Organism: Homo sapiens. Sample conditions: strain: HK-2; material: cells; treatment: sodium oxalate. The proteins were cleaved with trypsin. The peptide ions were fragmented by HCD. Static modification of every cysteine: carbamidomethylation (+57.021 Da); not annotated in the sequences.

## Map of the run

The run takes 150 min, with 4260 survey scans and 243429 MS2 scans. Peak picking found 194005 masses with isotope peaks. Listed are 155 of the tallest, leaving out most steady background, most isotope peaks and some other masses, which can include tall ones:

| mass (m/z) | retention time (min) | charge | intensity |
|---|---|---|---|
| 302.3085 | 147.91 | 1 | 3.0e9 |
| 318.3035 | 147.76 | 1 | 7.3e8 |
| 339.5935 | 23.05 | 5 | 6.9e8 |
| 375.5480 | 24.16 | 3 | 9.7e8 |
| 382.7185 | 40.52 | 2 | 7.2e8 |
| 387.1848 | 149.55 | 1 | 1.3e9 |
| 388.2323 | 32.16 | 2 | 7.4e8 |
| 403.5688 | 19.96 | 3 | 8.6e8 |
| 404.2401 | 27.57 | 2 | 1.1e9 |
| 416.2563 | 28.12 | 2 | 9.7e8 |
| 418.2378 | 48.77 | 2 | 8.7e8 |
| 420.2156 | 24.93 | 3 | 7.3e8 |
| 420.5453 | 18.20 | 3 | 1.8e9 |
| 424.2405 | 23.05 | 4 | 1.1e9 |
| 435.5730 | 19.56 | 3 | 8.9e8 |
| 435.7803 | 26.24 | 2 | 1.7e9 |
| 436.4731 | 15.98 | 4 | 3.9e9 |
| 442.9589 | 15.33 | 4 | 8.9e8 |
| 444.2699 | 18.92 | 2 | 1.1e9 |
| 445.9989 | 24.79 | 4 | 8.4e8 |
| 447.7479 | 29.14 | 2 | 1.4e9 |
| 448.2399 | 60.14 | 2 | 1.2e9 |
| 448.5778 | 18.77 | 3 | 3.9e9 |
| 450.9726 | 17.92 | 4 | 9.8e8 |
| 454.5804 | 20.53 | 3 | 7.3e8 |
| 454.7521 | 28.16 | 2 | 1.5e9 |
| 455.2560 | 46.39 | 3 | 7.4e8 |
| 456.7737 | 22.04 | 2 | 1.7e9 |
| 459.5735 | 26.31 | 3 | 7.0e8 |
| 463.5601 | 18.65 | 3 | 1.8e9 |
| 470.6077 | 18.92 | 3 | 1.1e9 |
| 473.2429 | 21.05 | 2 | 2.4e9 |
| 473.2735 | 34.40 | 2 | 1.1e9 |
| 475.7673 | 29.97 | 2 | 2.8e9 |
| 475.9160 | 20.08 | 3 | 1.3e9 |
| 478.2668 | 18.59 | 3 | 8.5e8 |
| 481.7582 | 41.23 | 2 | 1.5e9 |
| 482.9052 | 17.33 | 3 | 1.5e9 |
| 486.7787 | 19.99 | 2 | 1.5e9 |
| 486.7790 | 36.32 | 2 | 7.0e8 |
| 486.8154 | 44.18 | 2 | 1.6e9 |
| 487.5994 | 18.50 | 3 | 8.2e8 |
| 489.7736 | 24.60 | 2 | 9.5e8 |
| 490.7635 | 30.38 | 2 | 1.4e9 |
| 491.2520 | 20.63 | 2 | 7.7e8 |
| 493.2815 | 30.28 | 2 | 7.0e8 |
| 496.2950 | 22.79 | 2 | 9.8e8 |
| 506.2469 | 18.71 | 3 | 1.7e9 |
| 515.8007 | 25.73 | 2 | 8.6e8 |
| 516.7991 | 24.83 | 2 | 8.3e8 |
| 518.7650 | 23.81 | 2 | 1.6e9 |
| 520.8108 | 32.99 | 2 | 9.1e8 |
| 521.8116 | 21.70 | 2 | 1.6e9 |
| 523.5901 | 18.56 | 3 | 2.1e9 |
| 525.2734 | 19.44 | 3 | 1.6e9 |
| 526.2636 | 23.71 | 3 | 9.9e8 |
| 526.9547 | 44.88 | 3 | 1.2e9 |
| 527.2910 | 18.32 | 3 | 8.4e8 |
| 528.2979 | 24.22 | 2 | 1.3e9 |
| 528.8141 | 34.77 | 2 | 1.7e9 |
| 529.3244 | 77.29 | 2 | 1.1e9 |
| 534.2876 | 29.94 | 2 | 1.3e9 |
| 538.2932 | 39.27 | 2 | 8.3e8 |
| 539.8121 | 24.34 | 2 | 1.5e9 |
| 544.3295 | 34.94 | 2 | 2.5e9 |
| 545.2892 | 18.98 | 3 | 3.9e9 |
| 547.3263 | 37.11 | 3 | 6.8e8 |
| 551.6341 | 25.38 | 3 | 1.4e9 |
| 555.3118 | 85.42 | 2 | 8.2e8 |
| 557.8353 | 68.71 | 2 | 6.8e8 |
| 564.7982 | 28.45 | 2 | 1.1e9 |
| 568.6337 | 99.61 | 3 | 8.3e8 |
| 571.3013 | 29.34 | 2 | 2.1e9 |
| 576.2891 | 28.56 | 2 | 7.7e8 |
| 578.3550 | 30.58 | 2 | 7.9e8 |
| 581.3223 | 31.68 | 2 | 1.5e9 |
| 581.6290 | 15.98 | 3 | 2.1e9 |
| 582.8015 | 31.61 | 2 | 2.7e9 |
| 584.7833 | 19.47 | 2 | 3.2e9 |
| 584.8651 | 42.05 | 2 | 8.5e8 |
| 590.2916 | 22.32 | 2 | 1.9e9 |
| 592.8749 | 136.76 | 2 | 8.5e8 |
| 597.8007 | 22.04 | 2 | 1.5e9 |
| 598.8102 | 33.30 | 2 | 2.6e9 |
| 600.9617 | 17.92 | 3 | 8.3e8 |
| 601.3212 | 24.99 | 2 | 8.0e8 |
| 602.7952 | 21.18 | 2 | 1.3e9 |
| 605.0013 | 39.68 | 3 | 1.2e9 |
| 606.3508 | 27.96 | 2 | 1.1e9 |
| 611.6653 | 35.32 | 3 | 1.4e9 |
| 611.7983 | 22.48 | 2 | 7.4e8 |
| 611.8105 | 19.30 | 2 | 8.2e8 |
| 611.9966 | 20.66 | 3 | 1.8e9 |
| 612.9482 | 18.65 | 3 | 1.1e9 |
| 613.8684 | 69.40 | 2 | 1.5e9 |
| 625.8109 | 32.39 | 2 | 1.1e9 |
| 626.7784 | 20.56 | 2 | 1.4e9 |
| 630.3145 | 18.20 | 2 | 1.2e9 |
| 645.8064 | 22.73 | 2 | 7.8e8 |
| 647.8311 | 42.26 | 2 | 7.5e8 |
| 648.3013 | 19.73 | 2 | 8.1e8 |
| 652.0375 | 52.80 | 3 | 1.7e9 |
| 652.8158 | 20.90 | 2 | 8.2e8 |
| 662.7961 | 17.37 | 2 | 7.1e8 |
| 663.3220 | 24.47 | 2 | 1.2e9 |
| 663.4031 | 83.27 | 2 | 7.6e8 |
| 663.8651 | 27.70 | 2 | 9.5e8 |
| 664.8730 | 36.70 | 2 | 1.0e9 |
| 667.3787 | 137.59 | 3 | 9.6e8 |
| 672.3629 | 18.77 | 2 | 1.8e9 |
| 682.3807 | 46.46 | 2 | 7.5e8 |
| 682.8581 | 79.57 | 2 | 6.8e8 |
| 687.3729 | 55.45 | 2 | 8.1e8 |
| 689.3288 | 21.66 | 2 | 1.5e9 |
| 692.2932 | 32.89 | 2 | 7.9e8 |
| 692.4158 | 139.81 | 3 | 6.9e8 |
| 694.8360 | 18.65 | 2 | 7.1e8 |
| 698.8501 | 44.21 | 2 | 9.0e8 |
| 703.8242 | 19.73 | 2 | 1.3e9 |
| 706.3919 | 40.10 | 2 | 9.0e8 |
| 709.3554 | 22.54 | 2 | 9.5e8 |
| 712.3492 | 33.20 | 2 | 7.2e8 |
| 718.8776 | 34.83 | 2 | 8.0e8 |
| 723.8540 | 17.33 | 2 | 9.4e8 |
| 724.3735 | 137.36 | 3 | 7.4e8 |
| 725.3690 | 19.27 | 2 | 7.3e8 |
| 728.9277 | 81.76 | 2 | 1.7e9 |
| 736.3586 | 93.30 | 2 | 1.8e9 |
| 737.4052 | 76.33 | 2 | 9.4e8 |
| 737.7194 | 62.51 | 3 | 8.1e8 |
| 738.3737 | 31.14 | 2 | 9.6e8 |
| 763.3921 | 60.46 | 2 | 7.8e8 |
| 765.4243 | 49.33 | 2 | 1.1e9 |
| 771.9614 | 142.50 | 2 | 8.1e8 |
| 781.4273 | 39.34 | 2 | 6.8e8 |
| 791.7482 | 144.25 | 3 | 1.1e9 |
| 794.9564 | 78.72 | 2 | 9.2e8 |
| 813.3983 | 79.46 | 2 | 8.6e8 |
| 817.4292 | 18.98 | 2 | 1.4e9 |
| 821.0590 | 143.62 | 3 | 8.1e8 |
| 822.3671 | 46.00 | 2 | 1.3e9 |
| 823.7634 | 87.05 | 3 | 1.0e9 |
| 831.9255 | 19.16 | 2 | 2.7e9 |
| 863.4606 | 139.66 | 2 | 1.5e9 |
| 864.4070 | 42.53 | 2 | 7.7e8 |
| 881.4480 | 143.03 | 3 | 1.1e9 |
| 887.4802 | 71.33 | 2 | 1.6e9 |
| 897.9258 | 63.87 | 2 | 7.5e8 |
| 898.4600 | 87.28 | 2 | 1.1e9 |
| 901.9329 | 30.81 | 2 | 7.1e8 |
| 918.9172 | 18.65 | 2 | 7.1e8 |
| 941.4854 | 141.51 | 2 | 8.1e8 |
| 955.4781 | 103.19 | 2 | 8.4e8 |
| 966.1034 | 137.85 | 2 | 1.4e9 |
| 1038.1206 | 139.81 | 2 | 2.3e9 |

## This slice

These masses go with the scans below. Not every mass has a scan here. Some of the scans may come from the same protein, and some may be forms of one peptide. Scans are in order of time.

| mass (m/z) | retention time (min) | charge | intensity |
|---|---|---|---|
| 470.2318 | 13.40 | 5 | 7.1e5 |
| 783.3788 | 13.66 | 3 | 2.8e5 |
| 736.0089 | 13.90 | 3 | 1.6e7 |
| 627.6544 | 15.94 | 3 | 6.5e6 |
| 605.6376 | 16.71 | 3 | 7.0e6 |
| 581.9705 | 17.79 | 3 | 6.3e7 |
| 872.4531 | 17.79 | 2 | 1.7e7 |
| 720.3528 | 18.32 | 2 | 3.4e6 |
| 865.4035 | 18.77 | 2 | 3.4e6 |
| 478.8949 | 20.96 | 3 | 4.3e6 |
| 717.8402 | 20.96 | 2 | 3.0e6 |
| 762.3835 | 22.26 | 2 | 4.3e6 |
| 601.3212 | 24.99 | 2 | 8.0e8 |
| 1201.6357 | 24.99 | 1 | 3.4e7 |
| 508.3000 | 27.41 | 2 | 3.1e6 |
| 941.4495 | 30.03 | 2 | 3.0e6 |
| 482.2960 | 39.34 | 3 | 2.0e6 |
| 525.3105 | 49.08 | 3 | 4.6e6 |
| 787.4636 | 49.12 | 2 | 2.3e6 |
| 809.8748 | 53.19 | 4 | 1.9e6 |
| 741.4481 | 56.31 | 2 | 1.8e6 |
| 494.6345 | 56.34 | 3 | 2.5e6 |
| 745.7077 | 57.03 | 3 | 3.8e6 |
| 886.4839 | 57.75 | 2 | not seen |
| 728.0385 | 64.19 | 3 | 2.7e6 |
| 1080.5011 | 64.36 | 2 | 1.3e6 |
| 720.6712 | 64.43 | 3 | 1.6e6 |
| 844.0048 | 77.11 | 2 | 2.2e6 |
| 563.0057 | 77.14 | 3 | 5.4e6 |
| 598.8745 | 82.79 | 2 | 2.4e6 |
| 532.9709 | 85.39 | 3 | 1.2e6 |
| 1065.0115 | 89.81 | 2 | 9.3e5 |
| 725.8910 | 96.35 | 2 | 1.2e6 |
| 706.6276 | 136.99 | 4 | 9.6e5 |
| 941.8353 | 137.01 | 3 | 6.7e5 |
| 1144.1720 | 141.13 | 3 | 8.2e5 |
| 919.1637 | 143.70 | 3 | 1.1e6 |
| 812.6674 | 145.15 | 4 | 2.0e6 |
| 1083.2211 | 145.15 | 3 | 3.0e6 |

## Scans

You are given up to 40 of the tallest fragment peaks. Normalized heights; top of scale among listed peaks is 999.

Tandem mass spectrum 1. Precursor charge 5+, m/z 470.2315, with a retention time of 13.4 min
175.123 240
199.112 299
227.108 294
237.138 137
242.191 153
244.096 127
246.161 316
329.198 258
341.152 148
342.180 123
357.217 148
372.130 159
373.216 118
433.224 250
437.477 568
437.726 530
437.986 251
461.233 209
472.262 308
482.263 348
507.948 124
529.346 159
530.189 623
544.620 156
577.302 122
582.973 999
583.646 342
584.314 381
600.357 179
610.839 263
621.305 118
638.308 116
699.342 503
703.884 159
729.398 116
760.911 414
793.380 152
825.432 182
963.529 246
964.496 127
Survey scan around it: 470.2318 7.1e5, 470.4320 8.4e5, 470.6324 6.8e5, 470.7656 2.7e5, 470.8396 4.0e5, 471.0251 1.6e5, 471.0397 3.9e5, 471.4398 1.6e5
Interpretation: NEDNGAPENSVEKPHEKPEAR
Est. probability: 90%
Annotation: {"y1": 175.123, "b2": 244.096, "y2": 246.161, "int(PEN)": 341.152, "int(VEK)": 357.217, "y4": 472.262, "y8^2": 482.263, "b5": 530.189, "y15^3": 582.973, "y5": 600.357, "y10^2": 610.839, "y12^2": 703.884, "y6": 729.398, "y13^2": 760.911, "y14^2": 825.432, "y8": 963.529}

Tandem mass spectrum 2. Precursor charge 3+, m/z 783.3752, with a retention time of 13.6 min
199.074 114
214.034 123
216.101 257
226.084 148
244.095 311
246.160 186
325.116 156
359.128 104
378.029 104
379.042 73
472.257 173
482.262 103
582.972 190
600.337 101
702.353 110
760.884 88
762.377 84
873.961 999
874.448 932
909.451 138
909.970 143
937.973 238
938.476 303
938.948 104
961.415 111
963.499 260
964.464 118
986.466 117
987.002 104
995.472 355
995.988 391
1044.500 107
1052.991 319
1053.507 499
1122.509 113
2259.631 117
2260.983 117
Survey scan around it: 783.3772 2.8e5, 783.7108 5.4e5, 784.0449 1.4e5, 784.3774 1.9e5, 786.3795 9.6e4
Compared with scan 1, this peptide measures about 0.98 Da heavier. The peaks in common include that scan's b2, y2, y4 and y8^2.
Interpretation: NEDNGAPEN(deam)SVEKPHEKPEAR
Est. probability: 65%
Runners-up: NEDN(deam)GAPENSVEKPHEKPEAR - 10%
The peaks do not settle the modification site.
Annotation for the first candidate: {"a2": 216.101, "b2-H2O": 226.084, "b2": 244.095, "y2": 246.160, "b3": 359.128, "y4": 472.257, "y8^2": 482.262, "y5": 600.337, "y15^2": 874.448, "y16^2": 909.970, "y17^2": 938.476, "y8": 963.499, "y18-H2O^2": 986.466, "y18^2": 995.472, "y19-NH3^2": 1044.500, "y19^2": 1052.991}

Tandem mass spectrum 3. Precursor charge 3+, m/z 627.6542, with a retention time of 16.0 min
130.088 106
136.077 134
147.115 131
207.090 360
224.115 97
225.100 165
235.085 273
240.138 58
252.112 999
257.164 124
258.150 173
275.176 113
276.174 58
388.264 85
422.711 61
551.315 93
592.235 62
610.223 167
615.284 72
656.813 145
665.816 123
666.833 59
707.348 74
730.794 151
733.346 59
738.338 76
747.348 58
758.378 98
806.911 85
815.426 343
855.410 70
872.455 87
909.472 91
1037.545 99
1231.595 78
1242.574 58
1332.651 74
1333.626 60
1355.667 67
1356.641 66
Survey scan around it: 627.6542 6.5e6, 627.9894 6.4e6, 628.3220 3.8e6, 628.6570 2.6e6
Interpretation: HNPTVTGHQEQTYLQK
Est. probability: 99%
Annotation: {"y1-NH3": 130.088, "imm Y": 136.077, "y1": 147.115, "a2": 224.115, "b2-NH3": 235.085, "b2": 252.112, "y2-H2O": 257.164, "y2-NH3": 258.150, "y2": 275.176, "y3": 388.264, "b8^2": 422.711, "y4": 551.315, "b11^2": 615.284, "b12-H2O^2": 656.813, "b12^2": 665.816, "y11^2": 666.833, "b7": 707.348, "b13-H2O^2": 738.338, "b13^2": 747.348, "y13-NH3^2": 758.378, "y14-NH3^2": 806.911, "y14^2": 815.426, "y15^2": 872.455, "y7": 909.472, "y8": 1037.545, "y10": 1231.595, "y11": 1332.651}

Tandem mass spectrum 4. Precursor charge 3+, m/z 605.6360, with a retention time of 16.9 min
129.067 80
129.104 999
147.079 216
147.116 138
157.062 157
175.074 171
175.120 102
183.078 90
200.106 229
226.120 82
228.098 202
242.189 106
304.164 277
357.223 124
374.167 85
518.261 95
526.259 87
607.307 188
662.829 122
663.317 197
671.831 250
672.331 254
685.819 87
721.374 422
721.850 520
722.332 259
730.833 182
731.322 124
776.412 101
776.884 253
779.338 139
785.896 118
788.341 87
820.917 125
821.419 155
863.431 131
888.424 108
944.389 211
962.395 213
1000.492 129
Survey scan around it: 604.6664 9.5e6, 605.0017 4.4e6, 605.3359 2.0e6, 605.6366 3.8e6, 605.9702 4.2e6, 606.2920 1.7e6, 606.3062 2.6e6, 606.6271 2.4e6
Interpretation: SSAQVEGGVHSLHSYEK
Est. probability: 99%
Annotation: {"y1-H2O": 129.104, "a2": 147.079, "y1": 147.116, "b2-H2O": 157.062, "b2": 175.074, "b3-H2O": 228.098, "b4": 374.167, "y4": 526.259, "y11^2": 607.307, "y12-H2O^2": 662.829, "y5": 663.317, "y12^2": 671.831, "y12^2 iso1": 672.331, "y13^2": 721.374, "y6": 776.412, "y14-NH3^2": 776.884, "y15^2": 820.917, "y15^2 iso1": 821.419, "y7": 863.431, "y8": 1000.492}

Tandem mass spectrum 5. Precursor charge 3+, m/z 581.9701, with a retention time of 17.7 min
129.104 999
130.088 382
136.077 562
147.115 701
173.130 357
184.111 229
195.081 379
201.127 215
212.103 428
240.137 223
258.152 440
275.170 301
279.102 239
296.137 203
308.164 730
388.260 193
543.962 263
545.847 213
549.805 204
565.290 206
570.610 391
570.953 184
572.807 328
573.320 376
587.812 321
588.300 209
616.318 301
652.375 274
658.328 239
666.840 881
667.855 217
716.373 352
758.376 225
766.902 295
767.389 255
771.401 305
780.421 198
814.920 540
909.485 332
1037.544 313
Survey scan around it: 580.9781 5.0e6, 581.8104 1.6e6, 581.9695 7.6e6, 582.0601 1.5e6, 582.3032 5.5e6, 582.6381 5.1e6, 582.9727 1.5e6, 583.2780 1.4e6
Against scan 3, the neutral mass is about 137.05 Da lighter. Shared peaks include that scan's y1, y2, y3, y7, y8 and y11^2.
Interpretation: NPTVTGHQEQTYLQK
Est. probability: 99%
Annotation: {"y1-H2O": 129.104, "y1-NH3": 130.088, "imm Y": 136.077, "y1": 147.115, "int(TV-CO)": 173.130, "a2": 184.111, "b2-NH3": 195.081, "int(TV)": 201.127, "b2": 212.103, "y2-NH3": 258.152, "y2": 275.170, "int(TGH)": 296.137, "y3": 388.260, "y9^2": 587.812, "y10^2": 616.318, "y5": 652.375, "y11-NH3^2": 658.328, "y11^2": 666.840, "y12^2": 716.373, "y13-NH3^2": 758.376, "y13^2": 766.902, "y6": 780.421, "y7": 909.485, "y8": 1037.544}

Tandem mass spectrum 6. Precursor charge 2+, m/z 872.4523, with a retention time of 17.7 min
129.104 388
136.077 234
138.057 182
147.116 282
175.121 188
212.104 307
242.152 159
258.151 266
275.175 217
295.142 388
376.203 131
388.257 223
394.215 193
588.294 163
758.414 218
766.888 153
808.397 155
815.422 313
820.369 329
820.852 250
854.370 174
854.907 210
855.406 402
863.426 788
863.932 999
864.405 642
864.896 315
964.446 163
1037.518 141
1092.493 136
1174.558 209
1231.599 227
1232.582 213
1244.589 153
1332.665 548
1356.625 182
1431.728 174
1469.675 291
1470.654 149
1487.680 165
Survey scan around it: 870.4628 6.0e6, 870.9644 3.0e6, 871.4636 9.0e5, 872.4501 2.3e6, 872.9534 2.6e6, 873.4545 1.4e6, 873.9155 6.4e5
Same neutral mass as scan 5, at another charge and at about the same time. Recurring here: that scan's b2, y2, y3 and y13^2.
Interpretation: NPTVTGHQEQTYLQK
Est. probability: 99%
Annotation: {"y1-H2O": 129.104, "imm Y": 136.077, "b2": 212.104, "int(LQ)": 242.152, "y2": 275.175, "b3-H2O": 295.142, "y3": 388.257, "b4-H2O": 394.215, "y13^2": 766.888, "y14^2": 815.422, "p-H2O^2": 863.426, "p-NH3^2": 863.932, "b9": 964.446, "y8": 1037.518, "b10": 1092.493, "y10": 1231.599, "y11": 1332.665, "b12": 1356.625, "y12": 1431.728, "b13": 1469.675}

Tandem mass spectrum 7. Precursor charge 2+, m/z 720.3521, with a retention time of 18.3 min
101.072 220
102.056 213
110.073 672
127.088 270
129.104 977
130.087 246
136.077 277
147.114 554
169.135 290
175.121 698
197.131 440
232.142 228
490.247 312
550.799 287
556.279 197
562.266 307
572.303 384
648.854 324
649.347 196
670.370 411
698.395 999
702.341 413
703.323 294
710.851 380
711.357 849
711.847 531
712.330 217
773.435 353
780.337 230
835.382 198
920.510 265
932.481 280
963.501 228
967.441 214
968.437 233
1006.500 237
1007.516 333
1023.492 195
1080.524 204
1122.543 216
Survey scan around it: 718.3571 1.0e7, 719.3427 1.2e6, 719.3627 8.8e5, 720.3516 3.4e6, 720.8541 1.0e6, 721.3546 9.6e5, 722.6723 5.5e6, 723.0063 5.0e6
Interpretation: ESTDSFNNELKR
Est. probability: 80%
Annotation: {"a1": 102.056, "y1": 175.121, "p-H2O^2": 711.357, "p-NH3^2": 711.847, "y6": 773.435, "y7": 920.510, "y8": 1007.516, "y9": 1122.543}

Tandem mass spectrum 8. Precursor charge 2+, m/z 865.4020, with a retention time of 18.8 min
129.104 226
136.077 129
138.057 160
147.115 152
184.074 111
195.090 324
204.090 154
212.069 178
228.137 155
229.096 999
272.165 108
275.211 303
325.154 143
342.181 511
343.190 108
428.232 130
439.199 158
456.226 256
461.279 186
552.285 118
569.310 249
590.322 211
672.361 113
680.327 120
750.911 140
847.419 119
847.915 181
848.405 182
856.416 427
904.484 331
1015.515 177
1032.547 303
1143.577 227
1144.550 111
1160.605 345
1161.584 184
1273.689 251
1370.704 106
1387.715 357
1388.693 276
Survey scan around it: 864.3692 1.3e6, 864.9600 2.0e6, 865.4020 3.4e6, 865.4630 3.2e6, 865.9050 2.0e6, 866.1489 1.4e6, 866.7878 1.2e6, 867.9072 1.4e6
Interpretation: GHTDSVQDISFDHSGK
Est. probability: 60%
Annotation: {"y1-H2O": 129.104, "y1": 147.115, "b2": 195.090, "y4": 428.232}

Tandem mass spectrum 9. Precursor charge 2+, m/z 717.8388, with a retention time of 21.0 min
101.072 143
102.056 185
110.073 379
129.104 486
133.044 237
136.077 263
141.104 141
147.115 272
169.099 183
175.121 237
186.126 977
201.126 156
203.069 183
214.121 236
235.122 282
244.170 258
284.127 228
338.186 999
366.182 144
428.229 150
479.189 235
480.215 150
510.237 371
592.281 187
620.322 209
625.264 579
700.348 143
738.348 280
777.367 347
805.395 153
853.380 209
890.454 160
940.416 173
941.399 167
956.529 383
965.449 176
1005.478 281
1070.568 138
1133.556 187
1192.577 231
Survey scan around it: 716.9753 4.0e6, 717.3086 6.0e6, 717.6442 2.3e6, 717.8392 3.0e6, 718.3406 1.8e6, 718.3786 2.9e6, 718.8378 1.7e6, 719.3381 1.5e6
Interpretation: DSVQDISFDHSGK
Est. probability: 99%
Annotation: {"imm Q": 101.072, "imm H": 110.073, "y1-H2O": 129.104, "y1": 147.115, "y2-H2O": 186.126, "b2": 203.069, "b3-H2O": 284.127, "y4": 428.229, "y7": 777.367, "y8": 890.454, "y9": 1005.478, "y10": 1133.556}

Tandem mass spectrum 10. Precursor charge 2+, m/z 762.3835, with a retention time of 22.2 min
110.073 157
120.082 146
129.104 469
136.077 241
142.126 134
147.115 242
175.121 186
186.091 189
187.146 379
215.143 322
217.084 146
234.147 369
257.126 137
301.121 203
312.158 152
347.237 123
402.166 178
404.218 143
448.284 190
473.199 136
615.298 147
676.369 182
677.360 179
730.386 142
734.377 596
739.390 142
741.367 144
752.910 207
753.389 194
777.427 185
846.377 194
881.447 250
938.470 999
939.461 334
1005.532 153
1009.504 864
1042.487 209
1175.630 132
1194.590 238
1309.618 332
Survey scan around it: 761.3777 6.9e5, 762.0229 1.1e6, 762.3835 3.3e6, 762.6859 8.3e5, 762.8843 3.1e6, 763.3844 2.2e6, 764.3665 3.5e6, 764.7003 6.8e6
Interpretation: ITDGQAGFGNDTLSK
Est. probability: 99%
Annotation: {"imm F": 120.082, "y1-H2O": 129.104, "y1": 147.115, "int(GQ)": 186.091, "a2": 187.146, "b2": 215.143, "int(TD)": 217.084, "y2": 234.147, "int(GQA)": 257.126, "int(DGQ)": 301.121, "b3-H2O": 312.158, "y3": 347.237, "int(TDGQ)": 402.166, "y4": 448.284, "y6": 677.360, "y7": 734.377, "y8": 881.447, "y9": 938.470, "y10": 1009.504, "y12": 1194.590, "y13": 1309.618}

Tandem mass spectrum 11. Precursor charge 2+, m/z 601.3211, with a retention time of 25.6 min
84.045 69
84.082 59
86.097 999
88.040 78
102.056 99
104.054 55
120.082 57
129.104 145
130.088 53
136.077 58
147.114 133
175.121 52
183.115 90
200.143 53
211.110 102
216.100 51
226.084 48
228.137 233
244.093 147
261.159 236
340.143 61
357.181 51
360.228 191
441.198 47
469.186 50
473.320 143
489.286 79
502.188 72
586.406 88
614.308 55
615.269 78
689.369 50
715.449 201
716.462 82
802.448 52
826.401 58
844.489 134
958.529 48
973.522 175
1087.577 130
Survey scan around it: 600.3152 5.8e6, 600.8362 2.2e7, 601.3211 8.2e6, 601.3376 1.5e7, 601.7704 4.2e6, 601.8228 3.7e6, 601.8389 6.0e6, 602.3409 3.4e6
Interpretation: ENNEIISNIR
Est. probability: 99%
Annotation: {"imm E-H2O": 84.045, "imm L/I": 86.097, "a1": 102.056, "y1": 175.121, "a2": 216.100, "b2-H2O": 226.084, "b2": 244.093, "y4": 489.286, "y6": 715.449, "y7": 844.489, "y8": 958.529}

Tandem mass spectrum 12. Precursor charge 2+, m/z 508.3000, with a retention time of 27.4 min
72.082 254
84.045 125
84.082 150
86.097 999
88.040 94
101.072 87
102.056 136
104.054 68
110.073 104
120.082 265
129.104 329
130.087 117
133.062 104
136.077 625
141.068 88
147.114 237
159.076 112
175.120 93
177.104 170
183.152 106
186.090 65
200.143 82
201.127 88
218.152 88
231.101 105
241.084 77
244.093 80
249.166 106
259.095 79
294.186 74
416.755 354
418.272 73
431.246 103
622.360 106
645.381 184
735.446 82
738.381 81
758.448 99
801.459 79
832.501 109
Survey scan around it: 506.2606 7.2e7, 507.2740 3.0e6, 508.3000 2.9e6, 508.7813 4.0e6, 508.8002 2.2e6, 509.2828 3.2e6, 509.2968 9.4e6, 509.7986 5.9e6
Interpretation: DQQLLTVAK
Est. probability: 55%
Runners-up: SAVTTVVNPK - 10%
More than one peptide fits the precursor and some of the fragments.
Annotation for the first candidate: {"imm V": 72.082, "imm Q-NH3": 84.045, "imm K-NH3": 84.082, "imm L/I": 86.097, "a1": 88.040, "imm Q": 101.072, "y1-H2O": 129.104, "y1-NH3": 130.087, "y1": 147.114, "y2-NH3": 201.127, "y2": 218.152, "b2": 244.093, "y4": 418.272}

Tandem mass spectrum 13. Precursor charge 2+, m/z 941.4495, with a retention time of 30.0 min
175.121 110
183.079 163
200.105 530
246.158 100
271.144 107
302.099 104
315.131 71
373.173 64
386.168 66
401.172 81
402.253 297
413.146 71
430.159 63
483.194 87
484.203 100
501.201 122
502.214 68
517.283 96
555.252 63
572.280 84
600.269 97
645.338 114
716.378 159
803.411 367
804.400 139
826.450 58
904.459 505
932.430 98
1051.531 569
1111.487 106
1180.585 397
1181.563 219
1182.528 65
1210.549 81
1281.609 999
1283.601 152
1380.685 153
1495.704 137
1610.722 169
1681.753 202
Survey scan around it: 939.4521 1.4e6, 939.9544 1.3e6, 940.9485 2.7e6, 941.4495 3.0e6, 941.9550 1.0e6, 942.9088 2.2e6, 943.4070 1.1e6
Interpretation: none found

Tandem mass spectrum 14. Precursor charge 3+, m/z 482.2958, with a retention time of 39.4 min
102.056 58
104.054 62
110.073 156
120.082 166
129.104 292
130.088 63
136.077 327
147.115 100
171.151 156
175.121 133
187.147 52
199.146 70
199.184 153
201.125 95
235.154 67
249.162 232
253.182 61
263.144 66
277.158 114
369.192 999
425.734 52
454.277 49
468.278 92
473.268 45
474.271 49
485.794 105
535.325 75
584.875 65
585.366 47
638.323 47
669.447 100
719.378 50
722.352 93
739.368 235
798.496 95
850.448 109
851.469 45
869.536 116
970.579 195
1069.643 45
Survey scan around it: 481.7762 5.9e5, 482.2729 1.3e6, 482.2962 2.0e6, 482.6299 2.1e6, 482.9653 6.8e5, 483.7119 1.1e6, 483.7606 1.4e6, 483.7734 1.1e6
Interpretation: IYVVTAEGLRPVK
Est. probability: 99%
Annotation: {"imm E": 102.056, "y1-H2O": 129.104, "y1-NH3": 130.088, "imm Y": 136.077, "y1": 147.115, "a2": 249.162, "b2": 277.158, "y9^2": 485.794, "y10^2": 535.325, "y11^2": 584.875, "y6": 669.447, "y7": 798.496, "y8": 869.536, "y9": 970.579, "y10": 1069.643}

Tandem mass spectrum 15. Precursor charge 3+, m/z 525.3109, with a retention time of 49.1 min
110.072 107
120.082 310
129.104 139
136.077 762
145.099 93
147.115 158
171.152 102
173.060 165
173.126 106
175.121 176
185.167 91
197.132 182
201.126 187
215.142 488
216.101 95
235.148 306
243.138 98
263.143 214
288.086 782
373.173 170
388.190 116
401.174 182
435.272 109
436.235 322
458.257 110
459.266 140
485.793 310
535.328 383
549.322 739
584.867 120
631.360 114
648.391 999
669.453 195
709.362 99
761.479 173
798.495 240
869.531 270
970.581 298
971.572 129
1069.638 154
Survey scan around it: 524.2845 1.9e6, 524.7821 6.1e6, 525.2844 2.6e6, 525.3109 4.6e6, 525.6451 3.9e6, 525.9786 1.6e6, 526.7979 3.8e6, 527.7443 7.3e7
Compared with scan 14, this peptide measures about 129.05 Da heavier. Recurring here: that scan's y1, y6, y7, y8, y9, y9^2, y10^2 and y11^2.
Interpretation: EIYVVTAEGLRPVK
Est. probability: 99%
Annotation: {"y1-H2O": 129.104, "imm Y": 136.077, "y1": 147.115, "a2": 215.142, "b2": 243.138, "b3-H2O": 388.190, "y8^2": 435.272, "y9^2": 485.793, "y10^2": 535.328, "y11^2": 584.867, "y6": 669.453, "y7": 798.495, "y8": 869.531, "y9": 970.581}

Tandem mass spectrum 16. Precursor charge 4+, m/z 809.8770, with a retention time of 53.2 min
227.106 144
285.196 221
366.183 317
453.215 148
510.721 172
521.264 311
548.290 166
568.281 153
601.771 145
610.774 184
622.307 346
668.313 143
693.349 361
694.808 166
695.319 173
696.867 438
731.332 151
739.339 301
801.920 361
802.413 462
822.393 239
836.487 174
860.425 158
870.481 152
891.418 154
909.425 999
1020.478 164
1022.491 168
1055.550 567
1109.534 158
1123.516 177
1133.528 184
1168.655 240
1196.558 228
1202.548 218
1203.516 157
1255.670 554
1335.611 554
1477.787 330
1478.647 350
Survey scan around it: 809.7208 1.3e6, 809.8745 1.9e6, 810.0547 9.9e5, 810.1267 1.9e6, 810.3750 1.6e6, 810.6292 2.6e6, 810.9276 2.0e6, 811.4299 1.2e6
Interpretation: EHEHVVECISWAPESSYSSISEATGSETK
Est. probability: 90%
Annotation: {"int(PE)": 227.106, "b6^2": 366.183, "b8^2": 510.721, "y5": 521.264, "b10-H2O^2": 601.771, "b10^2": 610.774, "y6": 622.307, "y7": 693.349, "b11-H2O^2": 694.808, "b12^2": 739.339, "y8": 822.393, "y9-H2O": 891.418, "y9": 909.425, "y10": 1022.491, "y11": 1109.534, "b9": 1133.528, "y12": 1196.558, "b10-H2O": 1202.548}

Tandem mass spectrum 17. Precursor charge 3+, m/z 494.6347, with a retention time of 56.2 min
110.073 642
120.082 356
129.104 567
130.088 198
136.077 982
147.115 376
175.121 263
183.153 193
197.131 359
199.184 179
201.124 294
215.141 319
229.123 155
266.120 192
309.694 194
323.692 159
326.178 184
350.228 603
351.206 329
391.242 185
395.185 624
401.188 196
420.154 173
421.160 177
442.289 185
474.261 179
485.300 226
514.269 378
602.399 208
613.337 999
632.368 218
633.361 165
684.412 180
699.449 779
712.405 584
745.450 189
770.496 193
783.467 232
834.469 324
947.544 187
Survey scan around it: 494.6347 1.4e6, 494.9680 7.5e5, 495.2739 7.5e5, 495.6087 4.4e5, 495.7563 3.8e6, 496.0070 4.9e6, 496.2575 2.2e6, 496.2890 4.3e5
Interpretation: REDLVVAPAGITLK
Est. probability: 90%
Annotation: {"y1-H2O": 129.104, "y1-NH3": 130.088, "y1": 147.115, "y7^2": 350.228, "b3": 401.188, "b4": 514.269, "y6": 602.399, "b5": 613.337, "a6": 684.412, "y7": 699.449, "b6": 712.405}

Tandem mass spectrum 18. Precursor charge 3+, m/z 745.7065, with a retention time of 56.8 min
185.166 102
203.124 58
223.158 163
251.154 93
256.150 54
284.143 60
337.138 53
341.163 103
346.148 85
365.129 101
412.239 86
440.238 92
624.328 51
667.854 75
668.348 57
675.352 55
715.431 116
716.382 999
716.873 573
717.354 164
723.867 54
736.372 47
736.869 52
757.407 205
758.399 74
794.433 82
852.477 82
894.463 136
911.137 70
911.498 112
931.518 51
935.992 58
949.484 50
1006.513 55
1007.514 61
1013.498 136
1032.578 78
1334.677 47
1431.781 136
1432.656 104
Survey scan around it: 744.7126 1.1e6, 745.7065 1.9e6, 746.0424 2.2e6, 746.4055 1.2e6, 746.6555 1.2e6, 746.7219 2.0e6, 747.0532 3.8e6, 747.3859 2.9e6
Interpretation: FGCPWGVPPETIHPGNVQSR
Est. probability: 90%
Annotation: {"a3": 337.138, "int(PWG)": 341.163, "b3": 365.129, "y17^3": 624.328, "y12^2": 667.854, "int(PPETIH)": 675.352, "y13^2": 716.382, "y7": 757.407, "y15^2": 794.433, "y8": 894.463, "y17^2": 935.992, "y18-NH3^2": 1007.514, "y12": 1334.677}

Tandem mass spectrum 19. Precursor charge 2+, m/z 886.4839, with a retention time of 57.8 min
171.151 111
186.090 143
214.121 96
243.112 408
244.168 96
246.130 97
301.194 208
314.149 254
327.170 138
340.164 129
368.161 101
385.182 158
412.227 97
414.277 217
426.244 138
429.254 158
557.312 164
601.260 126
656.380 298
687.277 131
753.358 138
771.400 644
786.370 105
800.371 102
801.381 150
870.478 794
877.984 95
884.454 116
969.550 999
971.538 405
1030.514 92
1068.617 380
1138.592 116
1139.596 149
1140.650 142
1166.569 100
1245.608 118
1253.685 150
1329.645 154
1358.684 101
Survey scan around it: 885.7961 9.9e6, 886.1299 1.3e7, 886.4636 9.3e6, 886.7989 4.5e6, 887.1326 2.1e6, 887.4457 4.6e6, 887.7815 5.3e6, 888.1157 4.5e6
Interpretation: unassigned

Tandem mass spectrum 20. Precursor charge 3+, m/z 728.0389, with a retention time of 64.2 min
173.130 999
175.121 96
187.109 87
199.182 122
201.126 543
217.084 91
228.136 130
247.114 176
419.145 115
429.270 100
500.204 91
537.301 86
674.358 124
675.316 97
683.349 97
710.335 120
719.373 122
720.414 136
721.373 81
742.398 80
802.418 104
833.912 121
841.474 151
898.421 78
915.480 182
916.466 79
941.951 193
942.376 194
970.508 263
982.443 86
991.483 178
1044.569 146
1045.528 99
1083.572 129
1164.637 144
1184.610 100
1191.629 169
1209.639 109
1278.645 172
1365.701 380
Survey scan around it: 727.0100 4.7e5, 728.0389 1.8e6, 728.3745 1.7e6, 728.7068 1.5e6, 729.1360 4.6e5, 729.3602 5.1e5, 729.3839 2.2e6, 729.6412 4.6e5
Interpretation: SIVSESDVSSFEIQHSGFVK
Est. probability: 99%
Annotation: {"a2": 173.130, "int(VS)": 187.109, "b2": 201.126, "int(SE)": 217.084, "int(SESD)": 419.145, "y5": 537.301, "y6": 674.358, "y12^2": 683.349, "y7": 802.418, "y15^2": 833.912, "y16^2": 898.421, "y17^2": 941.951, "y18^2": 991.483, "y10": 1191.629, "y11": 1278.645, "y12": 1365.701}

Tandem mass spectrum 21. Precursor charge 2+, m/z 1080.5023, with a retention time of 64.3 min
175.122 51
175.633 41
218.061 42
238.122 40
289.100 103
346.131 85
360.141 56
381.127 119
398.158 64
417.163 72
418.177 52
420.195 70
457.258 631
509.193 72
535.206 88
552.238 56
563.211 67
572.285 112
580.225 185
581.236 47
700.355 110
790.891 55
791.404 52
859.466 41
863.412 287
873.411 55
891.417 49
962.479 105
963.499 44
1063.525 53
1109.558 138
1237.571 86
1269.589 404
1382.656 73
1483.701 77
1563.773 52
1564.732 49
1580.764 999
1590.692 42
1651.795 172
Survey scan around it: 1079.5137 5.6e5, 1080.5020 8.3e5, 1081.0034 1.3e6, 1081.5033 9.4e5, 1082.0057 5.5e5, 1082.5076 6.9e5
Interpretation: YGCQAPTICFVYQDPQGR
Est. probability: 99%
Annotation: {"y1": 175.122, "int(GC)": 218.061, "int(CQ)": 289.100, "int(CQA)": 360.141, "b3": 381.127, "int(GCQA)": 417.163, "y4": 457.258, "b4": 509.193, "y5": 572.285, "b5": 580.225, "y6": 700.355, "y13^2": 790.891, "y7": 863.412, "b8-H2O": 873.411, "b8": 891.417, "y8": 962.479, "y9": 1109.558, "y10": 1269.589, "y11": 1382.656, "y12": 1483.701, "y13-NH3": 1563.773, "y13": 1580.764, "y14": 1651.795}

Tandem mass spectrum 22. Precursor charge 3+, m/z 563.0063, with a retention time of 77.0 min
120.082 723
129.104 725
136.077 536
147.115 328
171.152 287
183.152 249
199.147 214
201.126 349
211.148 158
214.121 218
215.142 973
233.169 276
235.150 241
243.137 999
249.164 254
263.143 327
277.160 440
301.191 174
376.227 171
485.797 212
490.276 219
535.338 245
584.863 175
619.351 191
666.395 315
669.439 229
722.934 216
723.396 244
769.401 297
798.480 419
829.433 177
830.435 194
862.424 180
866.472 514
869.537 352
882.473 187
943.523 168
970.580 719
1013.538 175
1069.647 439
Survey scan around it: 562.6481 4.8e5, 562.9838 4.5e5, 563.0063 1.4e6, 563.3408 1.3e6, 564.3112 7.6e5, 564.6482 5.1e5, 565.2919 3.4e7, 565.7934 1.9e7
Relative to scan 15, the neutral mass is about 113.09 Da heavier. Shared peaks include scan 15's y1, y6, y7, y8, y9, y9^2, y10^2 and y11^2.
Interpretation: LEIYVVTAEGLRPVK
Est. probability: 99%
Annotation: {"y1-H2O": 129.104, "imm Y": 136.077, "y1": 147.115, "int(VV-CO)": 171.152, "int(VV)": 199.147, "int(VT)": 201.126, "a2": 215.142, "b2": 243.137, "int(IY-CO)": 249.164, "int(YV)": 263.143, "int(IY)": 277.160, "int(IYV)": 376.227, "y9^2": 485.797, "y10^2": 535.338, "y11^2": 584.863, "y12^2": 666.395, "y6": 669.439, "y13^2": 722.934, "y7": 798.480, "y8": 869.537, "y9": 970.580, "y10": 1069.647}

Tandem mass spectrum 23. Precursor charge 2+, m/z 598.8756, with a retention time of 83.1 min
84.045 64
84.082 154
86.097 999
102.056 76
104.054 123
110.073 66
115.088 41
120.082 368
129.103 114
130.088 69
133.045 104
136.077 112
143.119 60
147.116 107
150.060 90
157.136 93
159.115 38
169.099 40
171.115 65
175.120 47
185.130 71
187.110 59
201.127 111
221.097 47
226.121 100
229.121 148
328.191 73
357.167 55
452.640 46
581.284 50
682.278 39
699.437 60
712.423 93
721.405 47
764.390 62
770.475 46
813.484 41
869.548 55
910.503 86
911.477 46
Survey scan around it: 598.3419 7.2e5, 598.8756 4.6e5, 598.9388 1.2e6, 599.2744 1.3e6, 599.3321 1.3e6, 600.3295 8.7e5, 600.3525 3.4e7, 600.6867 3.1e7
Relative to scan 17, the neutral mass is about 285.15 Da lighter. Recurring here: that scan's y7. Moved by the same mass: scan 17's b4 to 229.121 (b2 here), b5 to 328.191 (b3 here).
Interpretation: DLVVAPAGITLK
Est. probability: 75%
Annotation: {"imm K-NH3": 84.082, "imm L/I": 86.097, "y1-H2O": 129.103, "y1-NH3": 130.088, "a2": 201.127, "int(PAG)": 226.121, "b2": 229.121, "b3": 328.191, "y7": 699.437, "y8": 770.475, "y9": 869.548}

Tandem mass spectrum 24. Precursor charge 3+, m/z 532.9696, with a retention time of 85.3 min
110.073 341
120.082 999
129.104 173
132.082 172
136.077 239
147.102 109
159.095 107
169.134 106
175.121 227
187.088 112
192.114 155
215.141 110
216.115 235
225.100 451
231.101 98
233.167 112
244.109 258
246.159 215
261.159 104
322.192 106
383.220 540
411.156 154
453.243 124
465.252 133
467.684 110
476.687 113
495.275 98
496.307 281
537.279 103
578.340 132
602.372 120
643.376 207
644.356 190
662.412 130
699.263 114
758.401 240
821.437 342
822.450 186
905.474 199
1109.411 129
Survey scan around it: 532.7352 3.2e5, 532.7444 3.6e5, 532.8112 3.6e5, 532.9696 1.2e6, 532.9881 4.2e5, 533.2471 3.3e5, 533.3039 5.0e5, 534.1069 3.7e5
Interpretation: IPVTIHNLEEYLR
Est. probability: 35%
Annotation: {"imm H": 110.073, "imm Y": 136.077, "y1": 175.121, "y8^2": 537.279, "y6": 822.450}

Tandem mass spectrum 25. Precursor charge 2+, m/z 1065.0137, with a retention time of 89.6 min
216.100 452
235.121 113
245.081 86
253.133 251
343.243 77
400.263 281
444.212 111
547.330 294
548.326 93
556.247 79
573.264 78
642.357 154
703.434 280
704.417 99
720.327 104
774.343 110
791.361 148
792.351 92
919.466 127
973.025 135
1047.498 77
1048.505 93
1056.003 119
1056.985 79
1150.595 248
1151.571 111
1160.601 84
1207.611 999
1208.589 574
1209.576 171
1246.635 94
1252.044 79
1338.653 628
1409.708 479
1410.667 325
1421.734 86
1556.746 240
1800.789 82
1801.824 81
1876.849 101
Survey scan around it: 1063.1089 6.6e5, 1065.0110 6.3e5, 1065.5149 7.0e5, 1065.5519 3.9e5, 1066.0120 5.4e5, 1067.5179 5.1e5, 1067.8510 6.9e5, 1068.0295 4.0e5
Interpretation: TNLDEFAMGSGSTDGVFGPVK
Est. probability: 99%
Annotation: {"b2": 216.100, "int(DE)": 245.081, "y3": 343.243, "y4": 400.263, "b4": 444.212, "y5": 547.330, "b5": 573.264, "y7": 703.434, "b6": 720.327, "b7-NH3": 774.343, "b7": 791.361, "p-H2O^2": 1056.003, "y12": 1150.595, "y13": 1207.611, "y14": 1338.653, "y15": 1409.708, "y16": 1556.746}

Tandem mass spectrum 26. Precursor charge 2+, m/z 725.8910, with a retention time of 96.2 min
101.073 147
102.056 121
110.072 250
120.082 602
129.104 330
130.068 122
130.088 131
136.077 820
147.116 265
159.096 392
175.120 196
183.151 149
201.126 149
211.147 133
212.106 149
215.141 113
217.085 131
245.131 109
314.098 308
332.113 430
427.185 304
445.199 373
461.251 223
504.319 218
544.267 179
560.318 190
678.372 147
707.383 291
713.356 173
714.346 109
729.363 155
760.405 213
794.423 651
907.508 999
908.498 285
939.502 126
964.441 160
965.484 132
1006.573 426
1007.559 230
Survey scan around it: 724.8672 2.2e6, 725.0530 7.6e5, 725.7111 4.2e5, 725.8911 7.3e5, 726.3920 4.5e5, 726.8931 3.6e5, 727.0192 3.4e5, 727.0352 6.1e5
Interpretation: DDTLVLSFVGQTR
Est. probability: 99%
Annotation: {"imm Q": 101.073, "imm F": 120.082, "y1": 175.120, "int(LS)": 201.126, "int(TL)": 215.141, "int(DT)": 217.085, "b3-H2O": 314.098, "b3": 332.113, "b4-H2O": 427.185, "b4": 445.199, "y4": 461.251, "b5": 544.267, "y5": 560.318, "y6": 707.383, "y7": 794.423, "y8": 907.508, "y9": 1006.573}

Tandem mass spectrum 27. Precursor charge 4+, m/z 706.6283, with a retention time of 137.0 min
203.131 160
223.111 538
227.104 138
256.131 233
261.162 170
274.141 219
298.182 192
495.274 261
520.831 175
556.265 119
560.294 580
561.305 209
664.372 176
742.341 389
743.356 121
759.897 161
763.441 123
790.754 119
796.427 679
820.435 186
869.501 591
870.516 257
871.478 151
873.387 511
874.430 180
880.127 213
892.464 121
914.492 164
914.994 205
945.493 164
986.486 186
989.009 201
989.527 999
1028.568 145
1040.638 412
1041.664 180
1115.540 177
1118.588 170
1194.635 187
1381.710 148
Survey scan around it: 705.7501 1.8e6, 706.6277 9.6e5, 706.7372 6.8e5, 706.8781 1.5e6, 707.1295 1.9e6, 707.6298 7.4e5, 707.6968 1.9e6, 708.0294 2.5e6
Interpretation: SVSYPSLLSHITSSLMNHPVIPMANK
Est. probability: 60%
Annotation: {"b3-H2O": 256.131, "b3": 274.141, "y5": 560.294, "y22^3": 796.427, "y8": 869.501, "y17^2": 945.493, "y18^2": 989.009, "y9-NH3": 989.527}

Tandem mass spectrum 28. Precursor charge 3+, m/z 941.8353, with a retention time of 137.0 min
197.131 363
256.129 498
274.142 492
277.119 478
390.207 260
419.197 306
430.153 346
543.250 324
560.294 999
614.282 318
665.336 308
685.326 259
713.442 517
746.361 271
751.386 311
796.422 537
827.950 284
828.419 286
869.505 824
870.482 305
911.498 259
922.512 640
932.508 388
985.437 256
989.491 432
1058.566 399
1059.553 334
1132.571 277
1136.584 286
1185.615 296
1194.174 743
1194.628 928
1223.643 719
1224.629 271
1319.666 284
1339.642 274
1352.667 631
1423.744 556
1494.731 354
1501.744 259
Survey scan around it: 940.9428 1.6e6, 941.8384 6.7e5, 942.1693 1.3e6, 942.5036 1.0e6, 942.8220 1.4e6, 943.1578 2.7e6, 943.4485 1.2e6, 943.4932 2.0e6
Interpretation: SVSYPSLLSHITSSLMNHPVIPMANK
Est. probability: 60%
Annotation: {"b3-H2O": 256.129, "b3": 274.142, "b4-H2O": 419.197, "y5-NH3": 543.250, "y5": 560.294, "y8": 869.505, "b21^2": 1132.571, "y21-H2O^2": 1136.584, "y22-NH3^2": 1185.615}

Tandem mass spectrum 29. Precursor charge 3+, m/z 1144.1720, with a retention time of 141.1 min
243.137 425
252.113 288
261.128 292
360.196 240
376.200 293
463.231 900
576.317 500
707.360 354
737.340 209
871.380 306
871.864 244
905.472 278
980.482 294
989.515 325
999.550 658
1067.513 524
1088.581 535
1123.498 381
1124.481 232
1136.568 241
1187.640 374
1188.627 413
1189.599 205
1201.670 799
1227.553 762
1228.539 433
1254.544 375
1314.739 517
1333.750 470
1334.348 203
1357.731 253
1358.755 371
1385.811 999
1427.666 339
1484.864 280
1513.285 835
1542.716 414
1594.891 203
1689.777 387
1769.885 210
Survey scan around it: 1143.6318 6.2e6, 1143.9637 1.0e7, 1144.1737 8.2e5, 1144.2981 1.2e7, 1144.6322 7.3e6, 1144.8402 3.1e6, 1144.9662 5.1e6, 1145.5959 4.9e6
Interpretation: HNPSTAEEQEMMENLFDSLCSCLMLSSNR
Est. probability: 90%
Annotation: {"b2": 252.113, "y3": 376.200, "y4": 463.231, "y5": 576.317, "y6": 707.360, "b15^2": 871.380, "y8": 980.482, "y9": 1067.513, "y10": 1227.553, "y12": 1427.666, "y14": 1689.777}

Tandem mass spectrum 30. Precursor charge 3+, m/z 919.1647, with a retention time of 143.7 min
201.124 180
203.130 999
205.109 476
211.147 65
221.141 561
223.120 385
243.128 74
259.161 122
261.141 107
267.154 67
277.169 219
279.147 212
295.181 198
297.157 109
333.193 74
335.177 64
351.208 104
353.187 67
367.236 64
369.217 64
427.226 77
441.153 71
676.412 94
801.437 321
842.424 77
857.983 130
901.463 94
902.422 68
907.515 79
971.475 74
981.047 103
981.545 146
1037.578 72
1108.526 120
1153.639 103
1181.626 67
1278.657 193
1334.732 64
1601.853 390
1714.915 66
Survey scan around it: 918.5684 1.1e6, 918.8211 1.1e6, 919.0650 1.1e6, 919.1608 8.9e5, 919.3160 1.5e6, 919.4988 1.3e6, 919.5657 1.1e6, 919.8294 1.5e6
Interpretation: TVYCSALFVLPLLGLHEAASFYQR
Est. probability: 90%
Annotation: {"b2": 201.124, "y14^2": 801.437, "y7": 842.424, "y15^2": 857.983, "y16^2": 907.515, "y8": 971.475, "y17^2": 981.047, "y17^2 iso1": 981.545, "y18^2": 1037.578, "y9": 1108.526, "y11": 1278.657, "y14": 1601.853, "y15": 1714.915}

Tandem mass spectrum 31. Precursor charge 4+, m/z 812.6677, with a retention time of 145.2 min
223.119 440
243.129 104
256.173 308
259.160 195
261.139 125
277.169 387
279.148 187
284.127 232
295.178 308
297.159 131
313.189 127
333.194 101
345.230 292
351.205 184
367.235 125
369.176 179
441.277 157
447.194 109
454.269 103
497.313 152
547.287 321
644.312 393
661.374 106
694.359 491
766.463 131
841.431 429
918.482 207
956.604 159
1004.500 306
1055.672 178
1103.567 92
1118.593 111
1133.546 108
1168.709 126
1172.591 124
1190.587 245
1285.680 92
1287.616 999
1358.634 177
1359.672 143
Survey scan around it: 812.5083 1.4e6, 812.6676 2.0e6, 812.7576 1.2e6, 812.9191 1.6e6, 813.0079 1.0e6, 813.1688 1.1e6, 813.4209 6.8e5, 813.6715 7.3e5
Interpretation: ALALGASTVMMGSLLAATTEAPGEYFFSDGIR
Est. probability: 90%
Annotation: {"b3": 256.173, "int(PGE)": 284.127, "int(ALGA)": 313.189, "y3": 345.230, "int(PGEY)": 447.194, "b6": 497.313, "y5": 547.287, "y11^2": 644.312, "y6": 694.359, "b9-H2O": 766.463, "y7": 841.431, "y8": 1004.500, "b12": 1103.567, "y9": 1133.546, "b13-H2O": 1172.591, "b13": 1190.587, "b14-H2O": 1285.680, "y11": 1287.616, "y12": 1358.634}

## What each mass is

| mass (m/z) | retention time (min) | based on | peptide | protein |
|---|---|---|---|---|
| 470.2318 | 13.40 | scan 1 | NEDNGAPENSVEKPHEKPEAR | LARP4 |
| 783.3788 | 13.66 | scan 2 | NEDNGAPEN(deam)SVEKPHEKPEAR (uncertain) | LARP4, if the peptide is right |
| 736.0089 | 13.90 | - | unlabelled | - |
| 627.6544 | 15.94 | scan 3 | HNPTVTGHQEQTYLQK | LARP4 |
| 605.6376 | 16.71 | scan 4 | SSAQVEGGVHSLHSYEK | IMPDH2 |
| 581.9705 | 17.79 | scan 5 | NPTVTGHQEQTYLQK | LARP4 |
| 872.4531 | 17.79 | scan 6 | NPTVTGHQEQTYLQK | LARP4 |
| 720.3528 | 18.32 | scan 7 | ESTDSFNNELKR (uncertain) | SMARCE1, if the peptide is right |
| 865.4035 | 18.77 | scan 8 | GHTDSVQDISFDHSGK (uncertain) | PAFAH1B1, if the peptide is right |
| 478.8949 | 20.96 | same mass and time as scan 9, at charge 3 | DSVQDISFDHSGK | PAFAH1B1 |
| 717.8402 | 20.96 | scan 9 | DSVQDISFDHSGK | PAFAH1B1 |
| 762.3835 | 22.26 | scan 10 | ITDGQAGFGNDTLSK | YTHDF3 |
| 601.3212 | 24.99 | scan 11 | ENNEIISNIR | MAN2A1 |
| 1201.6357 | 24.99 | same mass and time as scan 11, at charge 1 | ENNEIISNIR | MAN2A1 |
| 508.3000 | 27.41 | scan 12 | DQQLLTVAK (uncertain) | QRSL1, if the peptide is right |
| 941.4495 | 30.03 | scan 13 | unlabelled | - |
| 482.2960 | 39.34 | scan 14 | IYVVTAEGLRPVK | DDB1 |
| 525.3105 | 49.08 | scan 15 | EIYVVTAEGLRPVK | DDB1 |
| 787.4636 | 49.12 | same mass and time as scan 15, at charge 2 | EIYVVTAEGLRPVK | DDB1 |
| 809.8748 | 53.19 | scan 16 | EHEHVVECISWAPESSYSSISEATGSETK | PAFAH1B1 |
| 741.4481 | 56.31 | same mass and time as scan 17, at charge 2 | REDLVVAPAGITLK | IMPDH2 |
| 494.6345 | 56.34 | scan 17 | REDLVVAPAGITLK | IMPDH2 |
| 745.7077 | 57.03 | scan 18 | FGCPWGVPPETIHPGNVQSR | MAN2A1 |
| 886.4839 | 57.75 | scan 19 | unlabelled | - |
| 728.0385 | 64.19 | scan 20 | SIVSESDVSSFEIQHSGFVK | TRIP12 |
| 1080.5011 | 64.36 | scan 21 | YGCQAPTICFVYQDPQGR | DDB1 |
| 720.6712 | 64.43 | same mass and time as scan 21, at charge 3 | YGCQAPTICFVYQDPQGR | DDB1 |
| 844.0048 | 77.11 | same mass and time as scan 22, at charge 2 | LEIYVVTAEGLRPVK | DDB1 |
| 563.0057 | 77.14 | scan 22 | LEIYVVTAEGLRPVK | DDB1 |
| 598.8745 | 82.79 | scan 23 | DLVVAPAGITLK (uncertain) | IMPDH2, if the peptide is right |
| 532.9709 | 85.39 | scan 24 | IPVTIHNLEEYLR (only a guess) | TRIP12, if the peptide is right |
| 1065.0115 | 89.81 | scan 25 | TNLDEFAMGSGSTDGVFGPVK | QRSL1 |
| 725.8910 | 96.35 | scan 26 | DDTLVLSFVGQTR | DDB1 |
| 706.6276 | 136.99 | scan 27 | SVSYPSLLSHITSSLMNHPVIPMANK (uncertain) | MAN2A1, if the peptide is right |
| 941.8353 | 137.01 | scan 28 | SVSYPSLLSHITSSLMNHPVIPMANK (uncertain) | MAN2A1, if the peptide is right |
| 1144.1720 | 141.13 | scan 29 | HNPSTAEEQEMMENLFDSLCSCLMLSSNR | CTNNBL1 |
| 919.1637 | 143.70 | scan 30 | TVYCSALFVLPLLGLHEAASFYQR | TMEM33 |
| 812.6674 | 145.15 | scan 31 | ALALGASTVMMGSLLAATTEAPGEYFFSDGIR | IMPDH2 |
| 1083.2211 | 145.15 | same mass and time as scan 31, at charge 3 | ALALGASTVMMGSLLAATTEAPGEYFFSDGIR | IMPDH2 |

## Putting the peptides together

- Scans 1, 3, 5 and 6: 3 peptides of La-related protein 4 (LARP4, Q71RC2). These scans cover residues 413-428 and 651-671 of its 724 residues. Scan 2 may belong here too.
- Scans 4, 17 and 31: 3 peptides of Inosine-5'-monophosphate dehydrogenase 2 (IMPDH2, P12268). These scans cover residues 182-195, 376-407 and 495-511 of its 514 residues. Scan 23 may belong here too.
- Scans 9 and 16: 2 peptides of Platelet-activating factor acetylhydrolase IB subunit beta (PAFAH1B1, P43034). These scans cover residues 151-163 and 274-302 of its 410 residues. Scan 8 may belong here too.
- Scans 11 and 18: 2 peptides of Alpha-mannosidase 2 (MAN2A1, Q16706). These scans cover residues 64-73 and 380-399 of its 1144 residues. Scans 27 and 28 may belong here too.
- Scans 14, 15, 21, 22 and 26: 5 peptides of DNA damage-binding protein 1 (DDB1, Q16531). These scans cover residues 39-53, 171-188 and 422-434 of its 1140 residues.